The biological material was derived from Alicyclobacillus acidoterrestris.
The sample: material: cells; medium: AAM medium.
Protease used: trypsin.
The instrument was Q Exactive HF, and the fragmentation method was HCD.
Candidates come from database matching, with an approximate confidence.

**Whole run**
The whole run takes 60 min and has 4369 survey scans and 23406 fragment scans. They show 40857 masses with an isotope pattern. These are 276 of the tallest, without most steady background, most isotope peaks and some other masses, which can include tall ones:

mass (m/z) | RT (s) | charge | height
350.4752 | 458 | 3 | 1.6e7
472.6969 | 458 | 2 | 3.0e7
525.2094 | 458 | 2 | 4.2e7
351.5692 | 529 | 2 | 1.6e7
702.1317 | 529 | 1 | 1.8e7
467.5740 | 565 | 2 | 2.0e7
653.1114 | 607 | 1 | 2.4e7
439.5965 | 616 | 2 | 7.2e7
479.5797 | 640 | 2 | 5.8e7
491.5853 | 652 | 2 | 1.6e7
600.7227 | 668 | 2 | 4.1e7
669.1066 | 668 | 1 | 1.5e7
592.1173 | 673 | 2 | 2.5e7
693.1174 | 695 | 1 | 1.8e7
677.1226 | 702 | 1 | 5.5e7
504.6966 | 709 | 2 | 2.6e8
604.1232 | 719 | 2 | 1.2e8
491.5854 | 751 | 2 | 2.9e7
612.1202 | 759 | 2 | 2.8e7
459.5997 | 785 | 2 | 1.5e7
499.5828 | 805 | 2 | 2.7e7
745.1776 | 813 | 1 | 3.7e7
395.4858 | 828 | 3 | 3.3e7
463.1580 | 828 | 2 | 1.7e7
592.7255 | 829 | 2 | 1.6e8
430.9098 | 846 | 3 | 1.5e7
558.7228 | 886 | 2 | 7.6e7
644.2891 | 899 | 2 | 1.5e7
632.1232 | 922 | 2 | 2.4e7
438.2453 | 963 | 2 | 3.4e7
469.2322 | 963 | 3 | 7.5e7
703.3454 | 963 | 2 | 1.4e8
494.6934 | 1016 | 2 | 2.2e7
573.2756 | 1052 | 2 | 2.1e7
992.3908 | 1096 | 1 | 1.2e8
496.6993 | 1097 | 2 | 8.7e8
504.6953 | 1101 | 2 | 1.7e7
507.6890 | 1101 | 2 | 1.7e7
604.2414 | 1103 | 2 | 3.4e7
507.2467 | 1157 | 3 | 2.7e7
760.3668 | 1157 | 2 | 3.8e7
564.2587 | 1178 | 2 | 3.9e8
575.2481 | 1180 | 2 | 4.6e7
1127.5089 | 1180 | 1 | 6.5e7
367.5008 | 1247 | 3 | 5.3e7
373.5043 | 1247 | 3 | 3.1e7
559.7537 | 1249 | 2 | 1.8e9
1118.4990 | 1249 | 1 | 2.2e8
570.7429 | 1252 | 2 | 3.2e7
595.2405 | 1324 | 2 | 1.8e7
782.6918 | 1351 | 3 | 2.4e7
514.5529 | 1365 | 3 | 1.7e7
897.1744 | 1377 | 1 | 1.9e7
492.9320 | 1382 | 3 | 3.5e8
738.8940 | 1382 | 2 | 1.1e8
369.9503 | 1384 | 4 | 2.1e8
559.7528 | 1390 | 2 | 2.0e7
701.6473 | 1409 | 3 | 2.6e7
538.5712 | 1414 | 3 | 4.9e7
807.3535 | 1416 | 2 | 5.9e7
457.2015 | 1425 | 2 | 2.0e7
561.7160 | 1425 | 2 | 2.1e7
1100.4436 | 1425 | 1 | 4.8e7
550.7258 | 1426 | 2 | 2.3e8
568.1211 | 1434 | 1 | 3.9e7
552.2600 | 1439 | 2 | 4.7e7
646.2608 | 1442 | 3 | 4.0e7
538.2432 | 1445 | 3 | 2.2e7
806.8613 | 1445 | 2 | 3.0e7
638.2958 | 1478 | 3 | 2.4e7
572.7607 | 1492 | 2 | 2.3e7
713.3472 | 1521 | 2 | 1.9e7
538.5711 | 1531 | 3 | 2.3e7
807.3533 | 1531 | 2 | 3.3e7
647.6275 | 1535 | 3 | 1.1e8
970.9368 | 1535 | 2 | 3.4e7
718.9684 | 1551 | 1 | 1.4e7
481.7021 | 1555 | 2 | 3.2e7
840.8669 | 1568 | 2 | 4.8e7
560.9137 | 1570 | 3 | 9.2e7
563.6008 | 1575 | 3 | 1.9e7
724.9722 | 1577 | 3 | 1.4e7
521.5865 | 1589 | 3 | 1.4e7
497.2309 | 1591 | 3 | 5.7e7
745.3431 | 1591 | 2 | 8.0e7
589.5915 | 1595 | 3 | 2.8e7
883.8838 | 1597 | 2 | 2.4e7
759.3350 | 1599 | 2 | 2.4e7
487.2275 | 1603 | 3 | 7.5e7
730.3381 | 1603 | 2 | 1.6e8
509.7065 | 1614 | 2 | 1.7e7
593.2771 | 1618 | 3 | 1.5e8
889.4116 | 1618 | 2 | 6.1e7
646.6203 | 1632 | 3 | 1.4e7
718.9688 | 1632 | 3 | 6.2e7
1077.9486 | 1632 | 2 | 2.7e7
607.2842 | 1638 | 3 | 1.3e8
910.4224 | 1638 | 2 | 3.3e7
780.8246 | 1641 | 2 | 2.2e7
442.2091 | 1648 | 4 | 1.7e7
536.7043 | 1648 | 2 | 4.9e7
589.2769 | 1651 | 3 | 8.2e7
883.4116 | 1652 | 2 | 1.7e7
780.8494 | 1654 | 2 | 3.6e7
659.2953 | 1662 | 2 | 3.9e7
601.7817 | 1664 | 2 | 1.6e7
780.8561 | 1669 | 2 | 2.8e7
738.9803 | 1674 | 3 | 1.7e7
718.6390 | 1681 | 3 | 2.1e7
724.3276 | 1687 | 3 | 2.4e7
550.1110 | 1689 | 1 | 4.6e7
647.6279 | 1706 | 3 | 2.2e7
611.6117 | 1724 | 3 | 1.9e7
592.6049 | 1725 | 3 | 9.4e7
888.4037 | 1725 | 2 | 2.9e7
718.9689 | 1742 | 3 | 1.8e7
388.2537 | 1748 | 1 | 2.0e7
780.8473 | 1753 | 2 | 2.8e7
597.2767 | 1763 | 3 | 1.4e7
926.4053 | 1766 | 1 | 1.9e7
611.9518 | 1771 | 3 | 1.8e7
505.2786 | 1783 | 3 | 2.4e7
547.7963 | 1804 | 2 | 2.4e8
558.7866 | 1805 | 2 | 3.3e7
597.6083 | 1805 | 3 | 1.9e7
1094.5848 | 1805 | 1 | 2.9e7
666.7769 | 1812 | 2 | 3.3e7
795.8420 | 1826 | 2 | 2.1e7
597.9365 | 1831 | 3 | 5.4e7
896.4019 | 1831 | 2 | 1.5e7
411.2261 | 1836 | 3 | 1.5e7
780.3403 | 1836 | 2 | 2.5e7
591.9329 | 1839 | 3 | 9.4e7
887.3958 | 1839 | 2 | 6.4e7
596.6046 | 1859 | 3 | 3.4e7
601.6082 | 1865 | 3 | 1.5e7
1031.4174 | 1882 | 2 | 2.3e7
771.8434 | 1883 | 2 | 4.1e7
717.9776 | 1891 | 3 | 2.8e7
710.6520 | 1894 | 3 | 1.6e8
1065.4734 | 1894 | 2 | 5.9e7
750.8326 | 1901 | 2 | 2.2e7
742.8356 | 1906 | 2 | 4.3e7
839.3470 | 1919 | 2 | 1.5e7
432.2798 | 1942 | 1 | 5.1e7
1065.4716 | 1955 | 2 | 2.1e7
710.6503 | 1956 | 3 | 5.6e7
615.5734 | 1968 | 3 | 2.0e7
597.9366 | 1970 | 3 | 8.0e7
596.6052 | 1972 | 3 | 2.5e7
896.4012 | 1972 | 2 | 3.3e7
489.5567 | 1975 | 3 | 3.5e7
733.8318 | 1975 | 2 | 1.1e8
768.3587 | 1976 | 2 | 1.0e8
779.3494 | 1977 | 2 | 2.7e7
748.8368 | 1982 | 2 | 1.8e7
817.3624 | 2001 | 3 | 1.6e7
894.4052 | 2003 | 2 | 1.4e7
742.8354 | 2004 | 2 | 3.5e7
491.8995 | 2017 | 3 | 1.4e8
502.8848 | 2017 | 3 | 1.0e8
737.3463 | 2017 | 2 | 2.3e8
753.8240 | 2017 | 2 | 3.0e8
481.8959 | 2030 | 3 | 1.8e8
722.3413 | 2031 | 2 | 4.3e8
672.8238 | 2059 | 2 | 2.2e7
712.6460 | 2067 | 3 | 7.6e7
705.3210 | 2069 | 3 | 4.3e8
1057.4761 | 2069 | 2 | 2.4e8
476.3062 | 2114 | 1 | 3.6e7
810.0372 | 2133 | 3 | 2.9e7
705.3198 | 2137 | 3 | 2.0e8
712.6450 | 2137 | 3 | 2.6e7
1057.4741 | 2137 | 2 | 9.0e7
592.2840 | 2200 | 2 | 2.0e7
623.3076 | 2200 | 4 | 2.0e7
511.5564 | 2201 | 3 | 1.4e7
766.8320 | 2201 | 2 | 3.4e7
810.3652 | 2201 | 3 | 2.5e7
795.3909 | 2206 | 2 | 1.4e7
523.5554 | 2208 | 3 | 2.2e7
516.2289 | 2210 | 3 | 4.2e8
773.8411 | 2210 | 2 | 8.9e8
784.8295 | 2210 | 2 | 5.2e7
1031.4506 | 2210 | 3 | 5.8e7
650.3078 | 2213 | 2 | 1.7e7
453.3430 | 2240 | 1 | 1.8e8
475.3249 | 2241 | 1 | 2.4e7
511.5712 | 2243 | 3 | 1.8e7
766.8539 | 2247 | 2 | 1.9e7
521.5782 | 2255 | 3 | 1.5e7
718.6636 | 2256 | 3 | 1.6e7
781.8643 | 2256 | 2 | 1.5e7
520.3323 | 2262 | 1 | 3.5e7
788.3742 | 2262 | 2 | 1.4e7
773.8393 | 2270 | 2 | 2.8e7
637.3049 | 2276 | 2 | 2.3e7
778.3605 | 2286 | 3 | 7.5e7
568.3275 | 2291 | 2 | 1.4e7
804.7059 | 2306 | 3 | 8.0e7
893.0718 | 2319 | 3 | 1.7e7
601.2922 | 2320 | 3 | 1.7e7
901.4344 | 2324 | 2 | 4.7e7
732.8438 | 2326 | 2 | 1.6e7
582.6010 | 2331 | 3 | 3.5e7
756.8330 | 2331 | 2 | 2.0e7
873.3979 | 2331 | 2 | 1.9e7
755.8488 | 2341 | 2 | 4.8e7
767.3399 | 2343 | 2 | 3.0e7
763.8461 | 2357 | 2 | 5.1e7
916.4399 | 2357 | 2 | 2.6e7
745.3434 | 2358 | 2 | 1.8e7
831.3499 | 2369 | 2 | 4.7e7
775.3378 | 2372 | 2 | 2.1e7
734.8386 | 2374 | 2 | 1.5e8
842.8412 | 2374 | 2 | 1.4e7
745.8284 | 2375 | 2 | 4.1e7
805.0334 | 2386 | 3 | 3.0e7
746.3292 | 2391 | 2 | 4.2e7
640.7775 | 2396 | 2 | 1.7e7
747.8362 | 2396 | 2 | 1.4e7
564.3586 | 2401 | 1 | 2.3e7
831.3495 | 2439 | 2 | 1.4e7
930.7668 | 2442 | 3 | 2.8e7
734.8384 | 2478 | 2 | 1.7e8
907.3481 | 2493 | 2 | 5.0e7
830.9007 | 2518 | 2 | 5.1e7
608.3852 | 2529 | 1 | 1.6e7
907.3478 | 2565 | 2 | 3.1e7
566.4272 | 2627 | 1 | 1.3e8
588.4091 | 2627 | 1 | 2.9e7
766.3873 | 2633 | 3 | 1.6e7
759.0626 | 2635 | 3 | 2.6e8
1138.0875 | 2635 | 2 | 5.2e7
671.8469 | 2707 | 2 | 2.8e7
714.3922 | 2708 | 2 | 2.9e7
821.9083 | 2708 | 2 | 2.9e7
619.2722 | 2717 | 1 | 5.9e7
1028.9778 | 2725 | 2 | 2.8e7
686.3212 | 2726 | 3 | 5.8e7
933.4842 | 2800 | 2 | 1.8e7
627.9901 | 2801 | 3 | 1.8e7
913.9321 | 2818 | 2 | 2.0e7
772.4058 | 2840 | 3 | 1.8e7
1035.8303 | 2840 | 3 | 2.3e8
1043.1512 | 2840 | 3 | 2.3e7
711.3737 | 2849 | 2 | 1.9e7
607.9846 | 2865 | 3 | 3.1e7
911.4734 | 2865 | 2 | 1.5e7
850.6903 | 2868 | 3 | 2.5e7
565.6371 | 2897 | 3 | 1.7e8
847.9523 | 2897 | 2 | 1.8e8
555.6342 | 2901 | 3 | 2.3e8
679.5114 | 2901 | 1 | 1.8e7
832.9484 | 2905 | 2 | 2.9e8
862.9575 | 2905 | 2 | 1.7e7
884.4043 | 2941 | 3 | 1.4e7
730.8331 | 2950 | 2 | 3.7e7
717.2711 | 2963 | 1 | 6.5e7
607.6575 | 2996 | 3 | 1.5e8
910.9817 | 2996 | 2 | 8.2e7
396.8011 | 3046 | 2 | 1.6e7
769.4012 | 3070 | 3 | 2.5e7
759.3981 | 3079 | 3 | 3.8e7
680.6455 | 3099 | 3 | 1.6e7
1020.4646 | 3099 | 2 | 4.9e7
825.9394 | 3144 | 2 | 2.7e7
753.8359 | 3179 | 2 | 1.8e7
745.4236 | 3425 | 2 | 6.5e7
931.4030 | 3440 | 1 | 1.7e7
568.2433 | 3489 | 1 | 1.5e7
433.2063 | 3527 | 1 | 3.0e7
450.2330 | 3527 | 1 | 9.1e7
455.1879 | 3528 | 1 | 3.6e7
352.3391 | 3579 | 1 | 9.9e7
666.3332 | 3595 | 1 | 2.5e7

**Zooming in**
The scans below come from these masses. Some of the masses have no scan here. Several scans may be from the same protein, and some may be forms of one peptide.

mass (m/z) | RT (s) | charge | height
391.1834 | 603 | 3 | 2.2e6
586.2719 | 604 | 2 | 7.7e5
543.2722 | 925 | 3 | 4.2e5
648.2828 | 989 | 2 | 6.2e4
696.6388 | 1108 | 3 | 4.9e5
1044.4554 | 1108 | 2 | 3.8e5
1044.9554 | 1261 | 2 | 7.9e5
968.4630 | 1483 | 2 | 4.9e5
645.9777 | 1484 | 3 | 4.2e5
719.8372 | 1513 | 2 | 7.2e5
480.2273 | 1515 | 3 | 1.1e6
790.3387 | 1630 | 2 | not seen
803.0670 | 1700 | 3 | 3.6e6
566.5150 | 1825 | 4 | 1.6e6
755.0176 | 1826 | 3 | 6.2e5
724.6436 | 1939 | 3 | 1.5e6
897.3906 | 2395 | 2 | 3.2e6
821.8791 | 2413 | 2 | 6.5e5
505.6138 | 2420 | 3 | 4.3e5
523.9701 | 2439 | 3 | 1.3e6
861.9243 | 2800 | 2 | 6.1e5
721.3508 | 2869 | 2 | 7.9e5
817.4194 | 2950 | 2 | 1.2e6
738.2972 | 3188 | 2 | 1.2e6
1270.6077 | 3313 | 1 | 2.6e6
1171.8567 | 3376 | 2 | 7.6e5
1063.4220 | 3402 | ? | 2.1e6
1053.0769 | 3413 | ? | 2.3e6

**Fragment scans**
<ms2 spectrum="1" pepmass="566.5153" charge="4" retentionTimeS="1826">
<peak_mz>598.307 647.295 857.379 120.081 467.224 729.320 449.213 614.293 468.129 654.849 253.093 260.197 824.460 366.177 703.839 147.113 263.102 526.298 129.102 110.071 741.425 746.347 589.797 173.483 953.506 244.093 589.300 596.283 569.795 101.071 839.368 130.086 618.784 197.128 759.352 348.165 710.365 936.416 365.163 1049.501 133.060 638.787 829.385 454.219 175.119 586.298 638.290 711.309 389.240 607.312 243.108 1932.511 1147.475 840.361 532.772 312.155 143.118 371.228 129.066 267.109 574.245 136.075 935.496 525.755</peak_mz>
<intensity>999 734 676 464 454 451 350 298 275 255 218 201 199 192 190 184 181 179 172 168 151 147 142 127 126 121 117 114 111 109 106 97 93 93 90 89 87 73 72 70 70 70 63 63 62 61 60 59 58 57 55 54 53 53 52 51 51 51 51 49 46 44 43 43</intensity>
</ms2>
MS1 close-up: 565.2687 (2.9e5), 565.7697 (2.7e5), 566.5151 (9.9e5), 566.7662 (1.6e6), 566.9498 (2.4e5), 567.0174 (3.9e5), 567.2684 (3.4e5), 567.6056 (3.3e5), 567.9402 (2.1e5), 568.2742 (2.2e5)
First choice: HDITFDQIGGQET(+79.97)SKHELK
Certainty: fairly high, 95%
Alternative assignments: none
Source protein: AAA family ATPase (K1I37_11405, A0A9E6ZHH1)
Fragment matches: 101.07: Imm-Q, 110.07: Imm-H, 120.08: Imm-F, 129.10: y1-H2O, 130.09: y1-NH3, 147.11: y1, 243.11: int GGQ, 244.09: int DQ, 253.09: b2, 260.20: y2, 263.10: int FD, 267.11: int HE, 348.17: b3-H2O, 365.16: b6 2+, 366.18: b3, 371.23: y3-H2O, 389.24: y3, 449.21: b4-H2O, 467.22: b4, 526.30: y4, 569.80: y10-H3PO4 2+, 586.30: a5, 596.28: b5-H2O, 598.31: y11-H3PO4 2+, 614.29: b5, 618.78: y10 2+, 638.29: y11-H2O 2+, 638.79: y11-NH3 2+, 647.30: y11 2+, 654.85: y12-H3PO4 2+, 703.84: y12 2+, 711.31: b6-H2O, 729.32: b6, 741.43: y6, 759.35: y13-NH3 2+, 824.46: y7-H3PO4, 829.39: a7, 839.37: b7-H2O, 857.38: b7, 953.51: y8-H3PO4

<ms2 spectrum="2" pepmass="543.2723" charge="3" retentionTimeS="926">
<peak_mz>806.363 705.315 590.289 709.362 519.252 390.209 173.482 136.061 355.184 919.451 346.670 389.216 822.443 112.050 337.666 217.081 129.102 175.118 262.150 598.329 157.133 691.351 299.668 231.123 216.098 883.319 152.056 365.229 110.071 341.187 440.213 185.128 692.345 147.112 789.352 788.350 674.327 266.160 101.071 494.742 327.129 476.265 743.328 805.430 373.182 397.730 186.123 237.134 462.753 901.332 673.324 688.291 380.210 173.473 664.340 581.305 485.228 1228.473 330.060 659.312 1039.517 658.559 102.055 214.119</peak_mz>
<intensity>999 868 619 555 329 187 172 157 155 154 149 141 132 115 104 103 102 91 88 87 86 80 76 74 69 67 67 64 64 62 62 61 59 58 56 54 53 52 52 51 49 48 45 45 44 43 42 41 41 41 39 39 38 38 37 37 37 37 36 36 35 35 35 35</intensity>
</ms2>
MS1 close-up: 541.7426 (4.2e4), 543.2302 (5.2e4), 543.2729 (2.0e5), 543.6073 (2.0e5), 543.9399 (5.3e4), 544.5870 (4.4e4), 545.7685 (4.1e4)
First choice: KHVESQITDAEQSR
Certainty: high, 99%
Alternative assignments: none
Source protein: ATP synthase subunit b (atpF, T0D758)
Fragment matches: 101.07: Imm-Q, 102.06: Imm-E, 110.07: Imm-H, 175.12: y1, 216.10: int SQ, 217.08: int ES, 237.13: int HV, 262.15: y2, 266.16: b2, 346.67: b6-NH3 2+, 355.18: b6 2+, 365.23: b3, 373.18: y3-NH3, 390.21: y3, 476.27: b4-H2O, 519.25: y4, 581.31: b5, 590.29: y5, 688.29: y6-NH3, 691.35: b6-H2O, 705.32: y6, 709.36: b6, 788.35: y7-H2O, 806.36: y7, 822.44: b7, 919.45: y8

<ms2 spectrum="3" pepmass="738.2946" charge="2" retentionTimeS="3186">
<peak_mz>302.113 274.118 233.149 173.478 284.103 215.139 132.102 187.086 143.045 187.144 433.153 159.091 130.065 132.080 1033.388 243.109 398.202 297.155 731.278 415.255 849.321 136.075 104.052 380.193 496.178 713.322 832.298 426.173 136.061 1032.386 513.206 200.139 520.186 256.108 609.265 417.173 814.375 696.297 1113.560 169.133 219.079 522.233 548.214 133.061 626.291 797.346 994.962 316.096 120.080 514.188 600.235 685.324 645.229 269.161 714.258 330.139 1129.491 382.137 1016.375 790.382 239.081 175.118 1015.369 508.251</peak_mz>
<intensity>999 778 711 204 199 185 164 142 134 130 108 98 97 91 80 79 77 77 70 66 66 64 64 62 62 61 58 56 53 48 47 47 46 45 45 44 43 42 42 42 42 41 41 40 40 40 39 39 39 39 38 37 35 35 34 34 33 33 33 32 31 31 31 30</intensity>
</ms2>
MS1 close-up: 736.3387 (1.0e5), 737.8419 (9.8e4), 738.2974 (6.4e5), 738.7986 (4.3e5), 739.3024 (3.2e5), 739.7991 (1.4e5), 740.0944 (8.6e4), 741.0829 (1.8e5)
First choice: DWMSSNQNS(+79.97)ITL
Certainty: high, 98%
Alternative assignments: none
Source protein: Sugar porter family MFS transporter (K1I37_13800, T0CV73)
Fragment matches: 104.05: Imm-M, 132.10: y1, 159.09: Imm-W, 215.14: y2-H2O, 219.08: int MS, 233.15: y2, 243.11: int NQ, 274.12: a2, 284.10: b2-H2O, 302.11: b2, 330.14: int SNQ, 382.14: int S(+79.97)IT, 415.26: y4-H3PO4, 417.17: int SSNQ, 433.15: b3, 496.18: int NS(+79.97)IT, 520.19: b4, 609.27: y5-H2O, 832.30: b7-NH3, 849.32: b7, 1032.39: b9-H3PO4

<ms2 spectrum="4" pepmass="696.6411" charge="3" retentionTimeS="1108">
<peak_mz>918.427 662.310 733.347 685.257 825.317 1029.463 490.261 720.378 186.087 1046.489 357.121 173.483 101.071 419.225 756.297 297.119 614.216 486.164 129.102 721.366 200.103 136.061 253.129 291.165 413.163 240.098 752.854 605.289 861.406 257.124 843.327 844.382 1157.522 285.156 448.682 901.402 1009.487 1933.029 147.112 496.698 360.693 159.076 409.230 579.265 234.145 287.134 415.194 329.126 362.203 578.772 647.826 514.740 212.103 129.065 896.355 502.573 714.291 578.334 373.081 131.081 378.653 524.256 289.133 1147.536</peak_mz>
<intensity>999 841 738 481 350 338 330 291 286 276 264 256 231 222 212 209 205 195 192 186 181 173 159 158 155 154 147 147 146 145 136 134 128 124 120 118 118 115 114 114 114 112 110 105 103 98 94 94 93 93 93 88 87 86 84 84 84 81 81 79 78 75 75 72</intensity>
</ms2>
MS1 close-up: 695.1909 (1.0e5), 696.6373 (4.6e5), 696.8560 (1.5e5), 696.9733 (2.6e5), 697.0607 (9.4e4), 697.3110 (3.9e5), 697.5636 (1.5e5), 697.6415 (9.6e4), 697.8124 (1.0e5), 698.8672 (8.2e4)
First choice: LY(+79.97)EQAASAQQGQAGDAGAGSK
Certainty: high, 99%
Alternative assignments: none
Source protein: Chaperone protein DnaK (dnaK, T0DMN4)
Fragment matches: 101.07: Imm-Q, 129.07: int AG, 129.10: y1-H2O, 131.08: int AS-CO, 147.11: y1, 159.08: int AS, 186.09: int QG, 200.10: int QA, 234.15: y2, 257.12: int QQ, 287.13: int SAQ, 291.17: y3, 329.13: a2, 357.12: b2, 362.20: y4, 373.08: int Y(+79.97)E, 415.19: int SAQQ, 419.23: y5, 486.16: b3, 490.26: y6, 514.74: y12-H2O 2+, 578.77: y13-H2O 2+, 579.27: y13-NH3 2+, 605.29: y7, 614.22: b4, 662.31: y8, 685.26: b5, 733.35: y9, 756.30: b6, 825.32: b7-H2O, 843.33: b7, 844.38: y10-NH3, 861.41: y10, 896.36: b8-H2O, 901.40: y11-NH3, 918.43: y11, 1029.46: y12-NH3, 1046.49: y12, 1157.52: y13-NH3

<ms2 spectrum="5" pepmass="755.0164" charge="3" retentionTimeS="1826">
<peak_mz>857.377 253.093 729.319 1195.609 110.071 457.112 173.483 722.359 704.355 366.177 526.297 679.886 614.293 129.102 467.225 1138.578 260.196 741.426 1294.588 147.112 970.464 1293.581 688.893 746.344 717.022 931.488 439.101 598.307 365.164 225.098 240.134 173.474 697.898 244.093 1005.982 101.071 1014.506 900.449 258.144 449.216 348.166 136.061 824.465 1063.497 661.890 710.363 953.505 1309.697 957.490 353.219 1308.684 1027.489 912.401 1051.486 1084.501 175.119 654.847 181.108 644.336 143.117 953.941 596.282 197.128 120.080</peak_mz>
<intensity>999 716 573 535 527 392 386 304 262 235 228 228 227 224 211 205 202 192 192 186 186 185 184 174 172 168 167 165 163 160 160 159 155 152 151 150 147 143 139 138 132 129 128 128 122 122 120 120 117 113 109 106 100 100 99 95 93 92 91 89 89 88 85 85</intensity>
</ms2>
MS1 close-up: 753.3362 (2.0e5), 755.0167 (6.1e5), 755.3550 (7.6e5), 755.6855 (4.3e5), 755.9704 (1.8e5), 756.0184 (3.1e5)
Same neutral mass as scan 1, in a different charge state and at about the same time. Recurring here: scan 1's b5, b6, b6 2+, b7, y1, y2, y4 and y6.
First choice: HDITFDQIGGQET(+79.97)SKHELK
Certainty: fairly high, 85%
Alternative assignments: HDITFDQIGGQETS(+79.97)KHELK - very low, 15%
Source protein: AAA family ATPase (K1I37_11405, A0A9E6ZHH1)
Fragment matches (best match): 101.07: Imm-Q, 110.07: Imm-H, 120.08: Imm-F, 129.10: y1-H2O, 147.11: y1, 225.10: a2, 244.09: int DQ, 253.09: b2, 260.20: y2, 348.17: b3-H2O, 365.16: b6 2+, 366.18: b3, 449.22: b4-H2O, 467.23: b4, 526.30: y4, 596.28: b5-H2O, 598.31: y11-H3PO4 2+, 614.29: b5, 654.85: y12-H3PO4 2+, 722.36: prec-H3PO4 3+, 729.32: b6, 741.43: y6, 824.47: y7-H3PO4, 857.38: b7, 900.45: y16-H3PO4 2+, 953.51: y8-H3PO4, 970.46: b8, 1005.98: y17 2+, 1014.51: y18-H3PO4 2+, 1027.49: b9, 1051.49: y8, 1063.50: y18 2+, 1084.50: b10, 1138.58: y10-H3PO4, 1195.61: y11-H3PO4, 1293.58: y11, 1294.59: y11 isotope, 1308.68: y12-H3PO4, 1309.70: y12-H3PO4 isotope

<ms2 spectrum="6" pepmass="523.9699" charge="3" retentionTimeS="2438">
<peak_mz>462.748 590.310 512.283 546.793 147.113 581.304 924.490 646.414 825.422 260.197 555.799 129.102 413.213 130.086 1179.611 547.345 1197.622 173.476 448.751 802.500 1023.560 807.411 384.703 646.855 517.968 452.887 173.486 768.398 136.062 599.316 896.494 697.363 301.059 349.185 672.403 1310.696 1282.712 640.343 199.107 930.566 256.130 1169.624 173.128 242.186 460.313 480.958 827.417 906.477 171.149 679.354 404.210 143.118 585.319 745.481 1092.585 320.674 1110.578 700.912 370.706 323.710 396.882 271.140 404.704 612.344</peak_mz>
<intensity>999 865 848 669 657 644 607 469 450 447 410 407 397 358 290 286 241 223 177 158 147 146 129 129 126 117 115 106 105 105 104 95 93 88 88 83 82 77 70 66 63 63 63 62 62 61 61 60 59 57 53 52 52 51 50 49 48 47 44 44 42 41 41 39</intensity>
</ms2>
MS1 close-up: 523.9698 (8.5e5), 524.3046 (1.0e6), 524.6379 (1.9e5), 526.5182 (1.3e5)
First choice: QAITNPDRTIISIK
Certainty: low, 50%
Alternative assignments: none
Source protein: Chaperone protein DnaK (dnaK, T0DMN4), if the peptide is right
Fragment matches: 129.10: y1-H2O, 130.09: y1-NH3, 147.11: y1, 242.19: y2-H2O, 260.20: y2, 460.31: y4, 517.97: prec-H2O 3+, 546.79: b10-H2O 2+, 555.80: b10 2+, 612.34: b11 2+, 646.86: b12-H2O 2+, 1092.59: b10-H2O, 1110.58: b10, 1282.71: a12, 1310.70: b12

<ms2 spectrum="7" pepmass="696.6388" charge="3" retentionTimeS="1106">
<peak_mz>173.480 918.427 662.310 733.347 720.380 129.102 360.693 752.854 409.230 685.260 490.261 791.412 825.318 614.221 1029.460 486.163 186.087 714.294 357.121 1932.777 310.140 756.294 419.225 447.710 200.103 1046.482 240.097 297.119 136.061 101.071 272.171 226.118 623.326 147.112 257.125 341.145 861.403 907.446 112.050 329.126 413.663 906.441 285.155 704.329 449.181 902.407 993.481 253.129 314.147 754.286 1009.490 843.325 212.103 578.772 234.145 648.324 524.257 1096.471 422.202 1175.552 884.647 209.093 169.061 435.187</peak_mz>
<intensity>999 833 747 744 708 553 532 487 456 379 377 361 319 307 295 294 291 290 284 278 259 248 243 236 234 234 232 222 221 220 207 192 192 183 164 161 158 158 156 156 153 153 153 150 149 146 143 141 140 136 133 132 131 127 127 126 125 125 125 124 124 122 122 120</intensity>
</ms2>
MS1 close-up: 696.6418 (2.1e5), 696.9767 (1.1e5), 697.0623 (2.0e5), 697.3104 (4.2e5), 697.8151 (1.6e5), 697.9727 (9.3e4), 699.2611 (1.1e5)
Same precursor as scan 4 and at about the same time. Shared peaks include scan 4's y2, y5, y6, y8, y9, y10, y11 and y12.
First choice: LY(+79.97)EQAASAQQGQAGDAGAGSK
Certainty: high, 99%
Alternative assignments: none
Source protein: Chaperone protein DnaK (dnaK, T0DMN4)
Fragment matches: 101.07: Imm-Q, 129.10: y1-H2O, 147.11: y1, 186.09: int GAG, 200.10: int AGA, 234.15: y2, 257.13: int GQA, 314.15: int QQG, 329.13: a2, 357.12: b2, 419.23: y5, 422.20: y10-H2O 2+, 486.16: b3, 490.26: y6, 578.77: y13-H2O 2+, 614.22: b4, 662.31: y8, 685.26: b5, 733.35: y9, 756.29: b6, 825.32: b7-H2O, 843.33: b7, 861.40: y10, 918.43: y11, 1029.46: y12-NH3, 1046.48: y12

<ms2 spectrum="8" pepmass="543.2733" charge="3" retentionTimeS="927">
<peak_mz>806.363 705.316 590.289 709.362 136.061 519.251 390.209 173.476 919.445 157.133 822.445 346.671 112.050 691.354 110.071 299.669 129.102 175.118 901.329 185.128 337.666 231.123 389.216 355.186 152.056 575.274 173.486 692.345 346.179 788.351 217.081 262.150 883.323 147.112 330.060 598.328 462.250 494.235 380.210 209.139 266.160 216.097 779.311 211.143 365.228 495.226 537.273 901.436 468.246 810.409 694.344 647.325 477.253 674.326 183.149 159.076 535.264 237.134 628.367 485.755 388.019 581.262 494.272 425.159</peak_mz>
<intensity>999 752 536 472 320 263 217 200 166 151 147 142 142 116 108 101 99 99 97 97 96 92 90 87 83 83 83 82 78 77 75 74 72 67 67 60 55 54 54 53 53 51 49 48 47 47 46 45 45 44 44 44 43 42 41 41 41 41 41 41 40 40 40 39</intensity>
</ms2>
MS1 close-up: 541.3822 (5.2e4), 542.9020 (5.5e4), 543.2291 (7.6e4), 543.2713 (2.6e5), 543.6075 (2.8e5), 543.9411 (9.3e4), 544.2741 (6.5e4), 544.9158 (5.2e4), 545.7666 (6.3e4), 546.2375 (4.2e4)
The same precursor as scan 2 and at about the same time. Recurring here: that scan's y1, y2, y3, y4, y5, y6, y7 and y8.
First choice: KHVESQITDAEQSR
Certainty: high, 99%
Alternative assignments: none
Source protein: ATP synthase subunit b (atpF, T0D758)
Fragment matches: 110.07: Imm-H, 175.12: y1, 209.14: int HV-CO, 216.10: int SQ, 217.08: int ES, 237.13: int HV, 262.15: y2, 266.16: b2, 346.18: b6-H2O 2+, 346.67: b6-NH3 2+, 355.19: b6 2+, 365.23: b3, 390.21: y3, 462.25: b8 2+, 494.27: b4, 519.25: y4, 537.27: prec-H2O 3+, 590.29: y5, 691.35: b6-H2O, 705.32: y6, 709.36: b6, 788.35: y7-H2O, 806.36: y7, 822.45: b7, 901.44: y8-H2O, 919.45: y8

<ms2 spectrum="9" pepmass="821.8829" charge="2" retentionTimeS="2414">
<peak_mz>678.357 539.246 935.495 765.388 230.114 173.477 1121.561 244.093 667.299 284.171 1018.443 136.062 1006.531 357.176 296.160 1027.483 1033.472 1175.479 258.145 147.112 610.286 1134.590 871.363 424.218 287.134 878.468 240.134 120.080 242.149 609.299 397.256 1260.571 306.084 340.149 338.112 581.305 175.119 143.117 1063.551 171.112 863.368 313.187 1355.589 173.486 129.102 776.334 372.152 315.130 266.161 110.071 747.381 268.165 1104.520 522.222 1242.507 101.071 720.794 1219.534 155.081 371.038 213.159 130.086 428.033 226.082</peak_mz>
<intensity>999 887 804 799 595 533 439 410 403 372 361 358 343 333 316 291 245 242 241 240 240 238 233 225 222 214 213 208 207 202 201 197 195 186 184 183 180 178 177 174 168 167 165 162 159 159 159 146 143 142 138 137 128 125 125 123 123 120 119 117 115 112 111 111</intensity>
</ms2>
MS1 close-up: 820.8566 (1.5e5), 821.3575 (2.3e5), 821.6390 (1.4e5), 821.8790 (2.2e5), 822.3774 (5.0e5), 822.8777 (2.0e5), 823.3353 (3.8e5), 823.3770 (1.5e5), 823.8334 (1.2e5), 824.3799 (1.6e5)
First choice: (-17.03)-QALQDAGLSPS(+79.97)DIHK
Certainty: fairly high, 90%
Alternative assignments: none
Source protein: Chaperone protein DnaK (dnaK, T0DMN4)
Fragment matches: 101.07: Imm-Q, 110.07: Imm-H, 129.10: y1-H2O, 130.09: y1-NH3, 143.12: int GL-CO, 147.11: y1, 155.08: a2, 171.11: int GL, 240.13: int GLS-H2O, 242.15: int LQ, 244.09: int QD, 258.15: int GLS, 266.16: y2-H2O, 268.17: a3, 284.17: y2, 296.16: b3, 313.19: int ALQ, 315.13: int QDA, 357.18: int LQD, 372.15: int QDAG, 397.26: y3, 424.22: b4, 522.22: b5-NH3, 539.25: b5, 581.31: y5-H3PO4, 610.29: b6, 667.30: b7, 678.36: y6-H3PO4, 765.39: y7-H3PO4, 776.33: y6, 863.37: y7, 878.47: y8-H3PO4, 935.50: y9-H3PO4, 1006.53: y10-H3PO4, 1033.47: y9, 1104.52: y10, 1121.56: y11-H3PO4, 1219.53: y11

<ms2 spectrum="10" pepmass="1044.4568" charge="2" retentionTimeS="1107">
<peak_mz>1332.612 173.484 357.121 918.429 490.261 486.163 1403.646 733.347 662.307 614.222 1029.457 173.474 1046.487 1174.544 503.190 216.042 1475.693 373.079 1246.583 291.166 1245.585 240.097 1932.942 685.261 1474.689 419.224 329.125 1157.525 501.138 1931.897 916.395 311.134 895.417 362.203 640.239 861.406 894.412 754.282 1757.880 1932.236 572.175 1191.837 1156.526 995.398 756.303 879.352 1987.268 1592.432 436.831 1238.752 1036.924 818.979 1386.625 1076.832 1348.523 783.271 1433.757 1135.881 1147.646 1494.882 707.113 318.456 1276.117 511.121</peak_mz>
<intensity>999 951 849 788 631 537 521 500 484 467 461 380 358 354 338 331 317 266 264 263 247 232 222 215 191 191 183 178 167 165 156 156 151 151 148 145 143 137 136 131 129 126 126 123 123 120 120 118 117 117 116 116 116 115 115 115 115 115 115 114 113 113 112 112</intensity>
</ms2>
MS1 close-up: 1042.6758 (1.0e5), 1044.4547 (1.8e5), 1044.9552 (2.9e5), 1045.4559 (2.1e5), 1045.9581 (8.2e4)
Same neutral mass as scan 4, at another charge and at about the same time. Shared peaks include scan 4's y4, y5, y6, y8, y9, y10, y11 and y12.
First choice: LY(+79.97)EQAASAQQGQAGDAGAGSK
Certainty: high, 99%
Alternative assignments: none
Source protein: Chaperone protein DnaK (dnaK, T0DMN4)
Fragment matches: 216.04: Imm-Y(ph), 291.17: y3, 329.13: a2, 357.12: b2, 362.20: y4, 373.08: int Y(+79.97)E, 419.22: y5, 486.16: b3, 490.26: y6, 501.14: int Y(+79.97)EQ, 572.18: int Y(+79.97)EQA, 614.22: b4, 662.31: y8, 685.26: b5, 733.35: y9, 756.30: b6, 861.41: y10, 918.43: y11, 1029.46: y12-NH3, 1046.49: y12, 1156.53: y13-H2O, 1157.53: y13-NH3, 1174.54: y13, 1245.59: y14, 1246.58: y14 isotope, 1332.61: y15, 1386.63: y16-NH3, 1403.65: y16, 1474.69: y17, 1475.69: y17 isotope

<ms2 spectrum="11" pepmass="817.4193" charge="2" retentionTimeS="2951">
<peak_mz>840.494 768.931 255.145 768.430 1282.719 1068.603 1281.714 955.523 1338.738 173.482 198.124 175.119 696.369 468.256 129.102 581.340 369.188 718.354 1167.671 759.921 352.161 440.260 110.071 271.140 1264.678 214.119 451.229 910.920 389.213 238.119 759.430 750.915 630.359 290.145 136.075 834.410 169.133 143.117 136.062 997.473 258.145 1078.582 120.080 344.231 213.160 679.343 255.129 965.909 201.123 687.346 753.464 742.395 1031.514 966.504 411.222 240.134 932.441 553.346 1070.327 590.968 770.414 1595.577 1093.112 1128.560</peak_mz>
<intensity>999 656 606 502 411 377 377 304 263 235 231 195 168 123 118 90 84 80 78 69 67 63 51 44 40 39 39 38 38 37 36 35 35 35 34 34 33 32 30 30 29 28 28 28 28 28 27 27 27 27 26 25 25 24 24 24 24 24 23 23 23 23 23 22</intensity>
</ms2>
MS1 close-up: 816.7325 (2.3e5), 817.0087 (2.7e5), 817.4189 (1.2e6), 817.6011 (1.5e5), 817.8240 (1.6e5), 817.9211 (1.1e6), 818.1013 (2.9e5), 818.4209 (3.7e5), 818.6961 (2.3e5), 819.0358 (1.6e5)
First choice: S(+79.97)KGNVIDPLQLVDR
Certainty: high, 99%
Alternative assignments: none
Source protein: Methionine--tRNA ligase (metG, T0DPA1)
Fragment matches: 175.12: y1, 198.12: b2-H3PO4, 213.16: int VI, 214.12: int NV, 255.15: b3-H3PO4, 271.14: int GNV, 290.15: y2, 369.19: b4-H3PO4, 389.21: y3, 468.26: b5-H3PO4, 581.34: b6-H3PO4, 630.36: y5, 696.37: b7-H3PO4, 768.43: prec-H3PO4 2+, 768.93: prec-H3PO4 2+ isotope, 840.49: y7, 955.52: y8, 1068.60: y9, 1167.67: y10, 1264.68: y11-NH3, 1281.71: y11, 1282.72: y11 isotope, 1338.74: y12

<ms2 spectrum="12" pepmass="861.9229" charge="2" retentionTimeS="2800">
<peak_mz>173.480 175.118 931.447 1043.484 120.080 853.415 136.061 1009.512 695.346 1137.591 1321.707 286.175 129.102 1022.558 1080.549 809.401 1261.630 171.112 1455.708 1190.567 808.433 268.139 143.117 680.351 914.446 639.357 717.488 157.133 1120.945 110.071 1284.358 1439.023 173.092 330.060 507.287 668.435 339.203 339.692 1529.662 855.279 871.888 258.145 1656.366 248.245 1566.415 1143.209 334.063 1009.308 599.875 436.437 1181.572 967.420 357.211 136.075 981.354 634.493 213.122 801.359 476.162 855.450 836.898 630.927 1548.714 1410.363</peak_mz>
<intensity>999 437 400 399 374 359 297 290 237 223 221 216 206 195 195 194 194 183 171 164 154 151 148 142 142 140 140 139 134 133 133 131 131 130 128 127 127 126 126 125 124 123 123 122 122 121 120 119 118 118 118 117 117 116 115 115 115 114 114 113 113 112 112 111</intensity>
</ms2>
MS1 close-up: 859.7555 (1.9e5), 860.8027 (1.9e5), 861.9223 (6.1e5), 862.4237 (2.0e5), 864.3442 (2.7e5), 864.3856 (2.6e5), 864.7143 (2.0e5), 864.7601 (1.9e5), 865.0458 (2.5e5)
First choice: (-17.03)-QRFNNASIEFVQMR
Certainty: high, 99%
Alternative assignments: none
Source protein: DUF262 domain-containing protein (K1I37_15225, T0BU96)
Fragment matches: 120.08: Imm-F, 175.12: y1, 268.14: b2, 680.35: y5, 801.36: b7, 809.40: y6, 853.42: prec-NH3 2+, 914.45: b8, 1009.51: y8, 1043.48: b9, 1080.55: y9, 1190.57: b10, 1455.71: y12, 1548.71: b13

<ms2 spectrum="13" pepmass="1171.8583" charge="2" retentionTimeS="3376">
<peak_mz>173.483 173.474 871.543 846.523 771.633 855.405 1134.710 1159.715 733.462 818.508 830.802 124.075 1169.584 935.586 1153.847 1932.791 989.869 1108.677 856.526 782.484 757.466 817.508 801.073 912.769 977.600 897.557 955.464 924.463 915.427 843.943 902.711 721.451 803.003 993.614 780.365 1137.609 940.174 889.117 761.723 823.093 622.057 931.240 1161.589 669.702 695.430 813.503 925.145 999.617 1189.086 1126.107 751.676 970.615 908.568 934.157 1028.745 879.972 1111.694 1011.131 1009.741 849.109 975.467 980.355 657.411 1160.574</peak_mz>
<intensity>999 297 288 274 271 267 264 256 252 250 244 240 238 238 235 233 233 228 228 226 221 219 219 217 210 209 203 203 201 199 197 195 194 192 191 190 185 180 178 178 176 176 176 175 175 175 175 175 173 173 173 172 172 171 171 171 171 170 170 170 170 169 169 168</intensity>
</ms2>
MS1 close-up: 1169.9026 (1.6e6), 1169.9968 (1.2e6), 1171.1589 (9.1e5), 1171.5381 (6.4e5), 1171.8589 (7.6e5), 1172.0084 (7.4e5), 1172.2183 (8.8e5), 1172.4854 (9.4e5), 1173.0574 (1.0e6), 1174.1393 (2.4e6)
First choice: unassigned

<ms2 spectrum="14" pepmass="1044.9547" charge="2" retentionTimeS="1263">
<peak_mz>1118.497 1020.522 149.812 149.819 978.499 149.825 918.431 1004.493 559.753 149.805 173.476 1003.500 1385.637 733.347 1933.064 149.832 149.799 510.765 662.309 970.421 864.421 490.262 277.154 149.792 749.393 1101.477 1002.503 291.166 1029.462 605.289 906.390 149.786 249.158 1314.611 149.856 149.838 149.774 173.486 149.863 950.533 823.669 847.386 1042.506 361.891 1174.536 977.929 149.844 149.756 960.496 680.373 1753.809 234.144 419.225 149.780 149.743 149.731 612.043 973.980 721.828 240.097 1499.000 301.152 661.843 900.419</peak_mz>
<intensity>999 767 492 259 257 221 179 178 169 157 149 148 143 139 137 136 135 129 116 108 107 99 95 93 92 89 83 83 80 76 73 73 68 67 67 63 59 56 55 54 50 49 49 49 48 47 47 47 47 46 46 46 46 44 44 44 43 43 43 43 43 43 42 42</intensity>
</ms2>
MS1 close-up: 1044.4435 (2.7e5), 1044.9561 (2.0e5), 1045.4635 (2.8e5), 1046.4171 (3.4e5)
First choice: LYEQAAS(+79.97)AQQGQAGDAGAGSK at M+1
Certainty: high, 99%
Alternative assignments: none
Source protein: Chaperone protein DnaK (dnaK, T0DMN4)
Fragment matches: 234.14: y2, 249.16: a2, 277.15: b2, 291.17: y3, 419.23: y5, 490.26: y6, 605.29: b5, 662.31: y8, 733.35: y9, 900.42: y11-H2O, 918.43: y11, 1029.46: y12-NH3, 1174.54: y13, 1314.61: y15-H3PO4, 1385.64: b14-H3PO4

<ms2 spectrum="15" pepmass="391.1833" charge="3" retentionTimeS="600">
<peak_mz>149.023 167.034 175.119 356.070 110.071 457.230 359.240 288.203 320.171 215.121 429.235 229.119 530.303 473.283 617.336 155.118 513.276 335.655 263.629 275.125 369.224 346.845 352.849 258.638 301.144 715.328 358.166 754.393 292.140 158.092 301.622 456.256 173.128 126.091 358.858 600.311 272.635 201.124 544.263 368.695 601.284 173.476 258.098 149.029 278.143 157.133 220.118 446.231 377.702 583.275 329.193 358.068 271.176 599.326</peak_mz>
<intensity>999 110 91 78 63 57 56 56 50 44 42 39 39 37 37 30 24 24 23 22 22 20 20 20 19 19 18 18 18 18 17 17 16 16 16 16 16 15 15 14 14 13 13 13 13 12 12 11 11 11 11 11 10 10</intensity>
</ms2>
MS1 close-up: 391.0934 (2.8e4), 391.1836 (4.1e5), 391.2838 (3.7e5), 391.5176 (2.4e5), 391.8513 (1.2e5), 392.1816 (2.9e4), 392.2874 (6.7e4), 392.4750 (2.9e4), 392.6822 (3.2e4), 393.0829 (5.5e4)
First choice: S(+79.97)LHHSGNAIR
Certainty: high, 99%
Alternative assignments: none
Source protein: GTP 3',8-cyclase (moaA, T0BPP6)
Fragment matches: 110.07: Imm-H, 158.09: y1-NH3, 175.12: y1, 229.12: b4-H3PO4 2+, 271.18: y2-NH3, 272.64: b5-H3PO4 2+, 288.20: y2, 301.14: b6-H3PO4 2+, 320.17: b3-H3PO4, 358.17: b7-H3PO4 2+, 359.24: y3, 368.70: y7-H2O 2+, 377.70: y7 2+, 446.23: y8 2+, 456.26: y4-NH3, 457.23: b4-H3PO4, 473.28: y4, 513.28: y5-NH3, 530.30: y5, 544.26: b5-H3PO4, 599.33: y6-H2O, 600.31: y6-NH3, 601.28: b6-H3PO4, 617.34: y6, 715.33: b7-H3PO4, 754.39: y7

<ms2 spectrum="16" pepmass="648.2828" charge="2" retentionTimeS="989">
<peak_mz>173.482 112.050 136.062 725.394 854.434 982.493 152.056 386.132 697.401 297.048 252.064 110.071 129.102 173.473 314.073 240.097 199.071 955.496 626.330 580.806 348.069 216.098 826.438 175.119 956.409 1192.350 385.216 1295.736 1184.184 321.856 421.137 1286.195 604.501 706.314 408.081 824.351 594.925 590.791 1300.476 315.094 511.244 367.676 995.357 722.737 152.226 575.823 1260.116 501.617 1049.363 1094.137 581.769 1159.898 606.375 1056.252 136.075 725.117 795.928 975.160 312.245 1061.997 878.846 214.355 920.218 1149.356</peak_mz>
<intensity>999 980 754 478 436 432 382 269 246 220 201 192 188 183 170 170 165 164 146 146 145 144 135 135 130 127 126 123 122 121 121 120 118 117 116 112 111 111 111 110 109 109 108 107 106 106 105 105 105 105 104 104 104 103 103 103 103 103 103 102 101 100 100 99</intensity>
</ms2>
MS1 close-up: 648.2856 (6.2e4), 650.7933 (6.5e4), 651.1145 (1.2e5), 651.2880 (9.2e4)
First choice: VREPGSVEQQS(+79.97)
Certainty: medium, 70%
Alternative assignments: none
Source protein: MFS transporter (K1I37_05555, T0CKJ4), if the peptide is right
Fragment matches: 216.10: y2-H3PO4, 297.05: y2-NH3, 314.07: y2, 385.22: b3, 626.33: b6, 697.40: a7, 725.39: b7, 826.44: a8, 854.43: b8, 982.49: b9

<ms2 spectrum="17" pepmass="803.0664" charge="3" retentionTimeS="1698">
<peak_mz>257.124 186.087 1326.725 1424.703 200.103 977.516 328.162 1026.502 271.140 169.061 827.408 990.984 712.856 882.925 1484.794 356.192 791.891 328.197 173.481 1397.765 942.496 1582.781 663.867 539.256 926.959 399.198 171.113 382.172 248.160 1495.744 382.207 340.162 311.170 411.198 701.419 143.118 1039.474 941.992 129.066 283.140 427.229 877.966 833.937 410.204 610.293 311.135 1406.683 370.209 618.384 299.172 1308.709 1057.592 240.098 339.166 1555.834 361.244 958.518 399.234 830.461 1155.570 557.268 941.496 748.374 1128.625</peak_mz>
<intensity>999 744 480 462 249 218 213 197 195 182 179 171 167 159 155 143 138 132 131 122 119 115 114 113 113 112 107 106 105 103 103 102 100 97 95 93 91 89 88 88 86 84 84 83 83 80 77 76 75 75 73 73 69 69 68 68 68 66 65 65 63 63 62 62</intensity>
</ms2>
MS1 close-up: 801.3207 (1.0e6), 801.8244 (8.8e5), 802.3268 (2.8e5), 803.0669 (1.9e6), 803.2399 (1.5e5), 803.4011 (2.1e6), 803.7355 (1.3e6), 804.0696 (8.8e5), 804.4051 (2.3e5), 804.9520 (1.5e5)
First choice: GQAVAGAAQASAPTAVQET(+79.97)KELTK
Certainty: high, 99%
Alternative assignments: none
Source protein: PTS system mannitol-specific EIICB component (K1I37_20545, T0CZM4)
Fragment matches: 129.07: int AG, 143.12: int AV-CO, 169.06: b2-NH3, 171.11: int AV, 186.09: b2, 200.10: int QA, 240.10: b3-NH3, 248.16: y2, 257.12: b3, 271.14: int AAQ, 299.17: int QAV, 328.16: int GAAQ, 328.20: a4, 339.17: b4-NH3, 356.19: b4, 361.24: y3, 370.21: int QAVA, 399.23: a5, 410.20: b5-NH3, 427.23: b5, 618.38: y5, 663.87: y12-H3PO4 2+, 701.42: y6-H3PO4, 712.86: y12 2+, 748.37: y13 2+, 791.89: y14 2+, 827.41: y15 2+, 830.46: y7-H3PO4, 877.97: y17-H3PO4 2+, 882.93: y16-NH3 2+, 926.96: y17 2+, 941.99: y19-H3PO4 2+, 942.50: y19-H3PO4 2+ isotope, 958.52: y8-H3PO4, 977.52: y20-H3PO4 2+, 990.98: y19 2+, 1026.50: y20 2+, 1039.47: y8-NH3, 1057.59: y9-H3PO4, 1128.63: y10-H3PO4, 1155.57: y9, 1326.73: y12-H3PO4, 1397.77: y13-H3PO4, 1406.68: y12-H2O, 1424.70: y12, 1484.79: y14-H3PO4, 1495.74: y13, 1555.83: y15-H3PO4, 1582.78: y14

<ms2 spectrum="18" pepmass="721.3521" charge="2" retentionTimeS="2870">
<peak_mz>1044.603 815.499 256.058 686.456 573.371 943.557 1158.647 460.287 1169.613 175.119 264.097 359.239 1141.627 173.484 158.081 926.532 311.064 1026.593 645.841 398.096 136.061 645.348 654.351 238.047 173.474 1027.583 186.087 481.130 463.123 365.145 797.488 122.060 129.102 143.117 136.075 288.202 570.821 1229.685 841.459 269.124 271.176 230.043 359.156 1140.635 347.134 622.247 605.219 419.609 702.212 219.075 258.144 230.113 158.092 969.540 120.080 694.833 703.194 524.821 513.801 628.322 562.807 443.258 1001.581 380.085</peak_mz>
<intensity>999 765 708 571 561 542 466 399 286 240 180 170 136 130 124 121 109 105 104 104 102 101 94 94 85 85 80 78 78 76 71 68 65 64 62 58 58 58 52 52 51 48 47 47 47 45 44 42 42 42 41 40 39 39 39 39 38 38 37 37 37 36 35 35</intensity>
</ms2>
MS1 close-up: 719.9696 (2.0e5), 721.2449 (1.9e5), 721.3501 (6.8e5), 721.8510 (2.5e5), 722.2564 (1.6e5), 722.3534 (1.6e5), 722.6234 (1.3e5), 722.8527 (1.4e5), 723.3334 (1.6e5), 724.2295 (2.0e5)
First choice: MANT(+79.97)QELLTALR at M+1
Certainty: high, 99%
Alternative assignments: none
Source protein: Nitroreductase family protein (K1I37_12845, T0C9E0)
Fragment matches: 158.09: y1-NH3, 175.12: y1, 186.09: int AN, 271.18: y2-NH3, 288.20: y2, 359.24: y3, 443.26: y4-NH3, 460.29: y4, 513.80: y9-H3PO4 2+, 570.82: y10-H3PO4 2+, 573.37: y5, 686.46: y6, 797.49: y7-H2O, 815.50: y7, 926.53: y8-NH3, 943.56: y8, 1026.59: y9-H3PO4, 1140.64: y10-H3PO4

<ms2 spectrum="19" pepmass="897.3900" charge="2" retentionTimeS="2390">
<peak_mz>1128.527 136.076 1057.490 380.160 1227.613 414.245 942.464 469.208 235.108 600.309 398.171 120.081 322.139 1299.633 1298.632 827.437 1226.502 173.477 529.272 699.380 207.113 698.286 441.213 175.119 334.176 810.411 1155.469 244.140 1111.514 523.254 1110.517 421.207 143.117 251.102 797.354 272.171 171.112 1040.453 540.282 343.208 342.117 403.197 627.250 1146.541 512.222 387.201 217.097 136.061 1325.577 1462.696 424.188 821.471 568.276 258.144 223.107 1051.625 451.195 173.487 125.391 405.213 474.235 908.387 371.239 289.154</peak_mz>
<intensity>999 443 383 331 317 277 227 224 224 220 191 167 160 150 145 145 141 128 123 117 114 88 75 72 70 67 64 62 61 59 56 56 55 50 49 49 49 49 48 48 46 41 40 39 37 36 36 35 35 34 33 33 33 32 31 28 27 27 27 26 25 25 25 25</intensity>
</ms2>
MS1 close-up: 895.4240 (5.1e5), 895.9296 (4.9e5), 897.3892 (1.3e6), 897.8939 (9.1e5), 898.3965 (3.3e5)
First choice: FSYAVADDQVADAVS(+79.97)R
Certainty: high, 99%
Alternative assignments: none
Source protein: Aminotransferase (K1I37_02690, A0A9E7D073)
Fragment matches: 120.08: Imm-F, 136.08: Imm-Y, 143.12: int AV-CO, 171.11: int AV, 175.12: y1, 207.11: a2, 217.10: b2-H2O, 223.11: int SY-CO, 235.11: b2, 244.14: y2-H3PO4, 251.10: int SY, 322.14: int SYA, 334.18: int YAV, 342.12: y2, 343.21: y3-H3PO4, 380.16: b3-H2O, 398.17: b3, 405.21: int YAVA, 414.25: y4-H3PO4, 421.21: int SYAV, 441.21: a4, 451.20: b4-H2O, 469.21: b4, 512.22: y4, 529.27: y5-H3PO4, 540.28: a5, 568.28: b5, 600.31: y6-H3PO4, 627.25: y5, 698.29: y6, 699.38: y7-H3PO4, 797.35: y7, 827.44: y8-H3PO4, 908.39: y8-NH3, 942.46: y9-H3PO4, 1057.49: y10-H3PO4, 1128.53: y11-H3PO4, 1155.47: y10, 1226.50: y11, 1298.63: y13-H3PO4, 1299.63: y13-H3PO4 isotope, 1325.58: y12

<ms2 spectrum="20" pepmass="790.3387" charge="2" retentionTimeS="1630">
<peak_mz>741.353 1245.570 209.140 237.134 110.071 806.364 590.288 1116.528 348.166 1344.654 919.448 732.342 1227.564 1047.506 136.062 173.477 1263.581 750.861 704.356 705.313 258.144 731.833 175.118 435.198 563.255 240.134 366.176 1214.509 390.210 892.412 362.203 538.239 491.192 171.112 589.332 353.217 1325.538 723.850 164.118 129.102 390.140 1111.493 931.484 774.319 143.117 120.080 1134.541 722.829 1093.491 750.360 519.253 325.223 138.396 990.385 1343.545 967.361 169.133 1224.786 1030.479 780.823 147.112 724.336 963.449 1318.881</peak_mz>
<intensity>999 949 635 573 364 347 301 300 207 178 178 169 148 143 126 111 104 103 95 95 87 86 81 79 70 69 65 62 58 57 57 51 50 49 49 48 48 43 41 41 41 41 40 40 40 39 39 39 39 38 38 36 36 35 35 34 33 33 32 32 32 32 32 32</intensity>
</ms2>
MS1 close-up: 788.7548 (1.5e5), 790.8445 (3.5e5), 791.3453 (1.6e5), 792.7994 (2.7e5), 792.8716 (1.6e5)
Relative to scan 2, the neutral mass is about 48.13 Da lighter. Shared peaks include scan 2's y1, y3, y4, y5, y6, y7 and y8. Shifted by that mass: scan 2's b7 to 774.32 (b6 here).
First choice: HVES(+79.97)QITDAEQSR
Certainty: high, 99%
Alternative assignments: none
Source protein: ATP synthase subunit b (atpF, T0D758)
Fragment matches: 110.07: Imm-H, 175.12: y1, 209.14: a2, 237.13: b2, 348.17: b3-H2O, 366.18: b3, 390.21: y3, 435.20: b4-H3PO4, 519.25: y4, 563.26: b5-H3PO4, 590.29: y5, 705.31: y6, 741.35: prec-H3PO4 2+, 774.32: b6, 806.36: y7, 892.41: b8-H3PO4, 919.45: y8, 963.45: b9-H3PO4, 990.39: b8, 1030.48: y9-NH3, 1047.51: y9, 1116.53: y10-H3PO4, 1214.51: y10, 1245.57: y11-H3PO4, 1325.54: y11-H2O, 1343.55: y11

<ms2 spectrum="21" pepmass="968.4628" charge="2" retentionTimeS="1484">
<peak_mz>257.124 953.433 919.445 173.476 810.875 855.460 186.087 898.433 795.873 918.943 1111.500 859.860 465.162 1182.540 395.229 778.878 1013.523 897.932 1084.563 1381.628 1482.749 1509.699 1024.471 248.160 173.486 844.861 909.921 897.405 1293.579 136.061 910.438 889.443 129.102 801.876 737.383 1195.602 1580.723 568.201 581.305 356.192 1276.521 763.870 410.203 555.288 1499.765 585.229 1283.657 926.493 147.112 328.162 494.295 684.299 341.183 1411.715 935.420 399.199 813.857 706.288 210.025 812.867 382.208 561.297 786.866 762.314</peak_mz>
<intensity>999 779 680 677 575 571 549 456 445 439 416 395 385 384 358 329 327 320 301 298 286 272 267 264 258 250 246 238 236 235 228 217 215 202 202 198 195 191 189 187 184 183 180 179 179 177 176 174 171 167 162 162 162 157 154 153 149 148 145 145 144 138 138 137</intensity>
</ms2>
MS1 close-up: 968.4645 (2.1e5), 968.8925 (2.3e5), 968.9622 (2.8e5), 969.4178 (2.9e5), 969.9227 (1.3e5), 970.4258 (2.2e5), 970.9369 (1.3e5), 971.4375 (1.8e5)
Relative to scan 17, this peptide measures about 471.27 Da lighter. The peaks in common include scan 17's b2, b3 and b4. Shifted by that mass: scan 17's y5 to 147.11 (y1 here), y9 to 684.30 (y5 here), y12 to 953.43 (y8 here), y13 to 1024.47 (y9 here), y14 to 1111.50 (y10 here).
First choice: GQAVAGAAQASAPTAVQET(+79.97)K
Certainty: high, 99%
Alternative assignments: none
Source protein: PTS system mannitol-specific EIICB component (K1I37_20545, T0CZM4)
Fragment matches: 129.10: y1-H2O, 147.11: y1, 186.09: b2, 257.12: b3, 328.16: int GAAQ, 341.18: int APTA, 356.19: b4, 410.20: b5-NH3, 555.29: b7, 568.20: y4-NH3, 585.23: y4, 684.30: y5, 855.46: y8-H3PO4, 926.49: y9-H3PO4, 935.42: y8-H2O, 953.43: y8, 1013.52: y10-H3PO4, 1024.47: y9, 1084.56: y11-H3PO4, 1111.50: y10, 1182.54: y11, 1283.66: y13-H3PO4, 1293.58: y12-NH3, 1381.63: y13, 1411.72: y15-H3PO4, 1482.75: y16-H3PO4, 1509.70: y15, 1580.72: y16

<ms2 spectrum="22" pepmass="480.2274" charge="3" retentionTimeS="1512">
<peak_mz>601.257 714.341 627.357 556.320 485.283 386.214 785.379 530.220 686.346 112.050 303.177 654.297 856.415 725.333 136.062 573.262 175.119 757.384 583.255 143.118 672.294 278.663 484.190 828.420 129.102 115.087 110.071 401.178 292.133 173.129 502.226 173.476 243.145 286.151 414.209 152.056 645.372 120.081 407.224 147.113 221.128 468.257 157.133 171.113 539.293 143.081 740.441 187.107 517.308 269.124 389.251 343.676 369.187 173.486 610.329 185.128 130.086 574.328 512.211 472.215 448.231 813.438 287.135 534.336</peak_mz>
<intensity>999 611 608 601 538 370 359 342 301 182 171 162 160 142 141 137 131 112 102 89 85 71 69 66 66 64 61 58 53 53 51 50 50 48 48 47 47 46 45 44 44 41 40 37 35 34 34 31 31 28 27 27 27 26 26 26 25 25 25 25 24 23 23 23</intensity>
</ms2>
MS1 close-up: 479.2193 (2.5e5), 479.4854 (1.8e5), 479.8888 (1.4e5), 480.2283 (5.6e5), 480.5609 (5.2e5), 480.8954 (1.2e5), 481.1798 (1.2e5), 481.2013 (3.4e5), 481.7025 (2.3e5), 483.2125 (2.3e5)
First choice: ERDEALAAVT(+79.97)QR
Certainty: high, 98%
Alternative assignments: none
Source protein: ATP synthase subunit b (atpF, T0D758)
Fragment matches: 115.09: int AA-CO, 143.08: int AA, 143.12: int AV-CO, 157.13: int AL-CO, 171.11: int AV, 175.12: y1, 185.13: int AL, 243.15: y4-H3PO4 2+, 269.12: b2-NH3, 278.66: y5-H3PO4 2+, 286.15: b2, 292.13: y4 2+, 303.18: y2, 386.21: y3-H3PO4, 401.18: b3, 472.22: int RDEA, 484.19: y3, 485.28: y4-H3PO4, 502.23: a4, 512.21: b4-H2O, 530.22: b4, 556.32: y5-H3PO4, 573.26: a5, 583.26: y4, 601.26: b5, 627.36: y6-H3PO4, 654.30: y5, 686.35: a6, 714.34: b6, 725.33: y6, 740.44: y7-H3PO4, 757.38: a7, 785.38: b7, 828.42: a8, 856.42: b8

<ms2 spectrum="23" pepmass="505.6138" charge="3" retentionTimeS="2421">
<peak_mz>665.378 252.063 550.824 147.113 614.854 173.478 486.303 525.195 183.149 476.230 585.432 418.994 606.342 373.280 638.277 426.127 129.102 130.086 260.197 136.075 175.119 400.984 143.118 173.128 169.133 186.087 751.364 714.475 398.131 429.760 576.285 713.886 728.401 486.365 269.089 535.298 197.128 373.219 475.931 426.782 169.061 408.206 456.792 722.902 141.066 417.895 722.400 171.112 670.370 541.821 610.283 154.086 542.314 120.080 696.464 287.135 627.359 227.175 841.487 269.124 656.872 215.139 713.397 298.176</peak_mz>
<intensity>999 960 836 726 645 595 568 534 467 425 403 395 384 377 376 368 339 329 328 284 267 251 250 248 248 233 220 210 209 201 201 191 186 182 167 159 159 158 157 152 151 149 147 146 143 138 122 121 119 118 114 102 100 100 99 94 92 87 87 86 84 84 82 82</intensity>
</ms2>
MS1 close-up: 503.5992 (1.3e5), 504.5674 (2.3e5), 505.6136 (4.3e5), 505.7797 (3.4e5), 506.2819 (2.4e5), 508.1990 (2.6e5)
First choice: ANTQELLTALRER
Certainty: high, 99%
Alternative assignments: none
Source protein: Nitroreductase family protein (K1I37_12845, T0C9E0)
Fragment matches: 169.06: b2-NH3, 175.12: y1, 186.09: b2, 269.12: b3-H2O, 287.14: b3, 373.22: y6 2+, 429.76: y7 2+, 486.30: y8 2+, 541.82: y9-H2O 2+, 542.31: y9-NH3 2+, 550.82: y9 2+, 606.34: b11 2+, 614.85: y10 2+, 627.36: y5-NH3, 665.38: y11 2+, 713.40: y12-H2O 2+, 713.89: y12-NH3 2+, 722.40: y12 2+, 722.90: y12 2+ isotope, 728.40: y6-NH3, 841.49: y7-NH3

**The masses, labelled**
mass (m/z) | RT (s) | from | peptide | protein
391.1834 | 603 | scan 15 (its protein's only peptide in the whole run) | S(+79.97)LHHSGNAIR | moaA (rests on one peptide)
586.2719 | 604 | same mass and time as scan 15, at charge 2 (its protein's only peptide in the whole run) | S(+79.97)LHHSGNAIR | moaA (rests on one peptide)
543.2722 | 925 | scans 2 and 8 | KHVESQITDAEQSR | atpF
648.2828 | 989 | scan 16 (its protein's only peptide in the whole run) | VREPGSVEQQS(+79.97) (uncertain) | MFS transporter (T0CKJ4), if the peptide is right (rests on one peptide)
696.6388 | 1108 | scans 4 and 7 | LY(+79.97)EQAASAQQGQAGDAGAGSK | dnaK
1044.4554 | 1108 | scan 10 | LY(+79.97)EQAASAQQGQAGDAGAGSK | dnaK
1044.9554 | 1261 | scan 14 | LYEQAAS(+79.97)AQQGQAGDAGAGSK at M+1 | dnaK
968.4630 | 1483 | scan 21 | GQAVAGAAQASAPTAVQET(+79.97)K | PTS system mannitol-specific EIICB component (T0CZM4)
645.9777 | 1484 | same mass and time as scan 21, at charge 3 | GQAVAGAAQASAPTAVQET(+79.97)K | PTS system mannitol-specific EIICB component (T0CZM4)
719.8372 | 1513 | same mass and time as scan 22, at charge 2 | ERDEALAAVT(+79.97)QR | atpF
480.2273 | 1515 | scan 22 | ERDEALAAVT(+79.97)QR | atpF
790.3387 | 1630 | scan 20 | HVES(+79.97)QITDAEQSR | atpF
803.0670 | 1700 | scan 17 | GQAVAGAAQASAPTAVQET(+79.97)KELTK | PTS system mannitol-specific EIICB component (T0CZM4)
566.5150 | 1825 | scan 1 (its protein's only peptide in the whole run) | HDITFDQIGGQET(+79.97)SKHELK | AAA family ATPase (A0A9E6ZHH1) (rests on one peptide)
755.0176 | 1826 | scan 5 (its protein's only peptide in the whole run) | HDITFDQIGGQET(+79.97)SKHELK (site uncertain) | AAA family ATPase (A0A9E6ZHH1) (rests on one peptide)
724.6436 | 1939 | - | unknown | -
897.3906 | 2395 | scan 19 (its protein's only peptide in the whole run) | FSYAVADDQVADAVS(+79.97)R | Aminotransferase (A0A9E7D073) (rests on one peptide)
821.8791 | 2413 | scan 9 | (-17.03)-QALQDAGLSPS(+79.97)DIHK | dnaK
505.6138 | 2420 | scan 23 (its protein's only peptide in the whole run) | ANTQELLTALRER | Nitroreductase family protein (T0C9E0) (rests on one peptide)
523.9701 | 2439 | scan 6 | QAITNPDRTIISIK (only a guess) | dnaK, if the peptide is right
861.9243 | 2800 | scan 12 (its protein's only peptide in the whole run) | (-17.03)-QRFNNASIEFVQMR | DUF262 domain-containing protein (T0BU96) (rests on one peptide)
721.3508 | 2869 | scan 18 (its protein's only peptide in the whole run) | MANT(+79.97)QELLTALR at M+1 | Nitroreductase family protein (T0C9E0) (rests on one peptide)
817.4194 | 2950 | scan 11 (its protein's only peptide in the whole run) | S(+79.97)KGNVIDPLQLVDR | metG (rests on one peptide)
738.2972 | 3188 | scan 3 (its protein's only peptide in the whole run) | DWMSSNQNS(+79.97)ITL | Sugar porter family MFS transporter (T0CV73) (rests on one peptide)
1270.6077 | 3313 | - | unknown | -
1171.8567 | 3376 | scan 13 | unknown | -
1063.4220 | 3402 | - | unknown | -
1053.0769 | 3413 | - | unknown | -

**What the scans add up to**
- Scans 2, 8, 20 and 22: 3 peptides of ATP synthase subunit b (atpF, T0D758). These scans cover residues 41-54 and 115-126 of its 164 residues.
- Scans 4, 7, 9, 10 and 14: 2 peptides of Chaperone protein DnaK (dnaK, T0DMN4). These scans cover residues 293-307 and 573-593 of its 611 residues. Scan 6 may belong here too.
- Scans 17 and 21: 2 peptides of PTS system mannitol-specific EIICB component (K1I37_20545, T0CZM4). These scans cover residues 373-396 of its 489 residues.
- Scans 18 and 23: 2 peptides of Nitroreductase family protein (K1I37_12845, T0C9E0). These scans cover residues 1-14 of its 201 residues.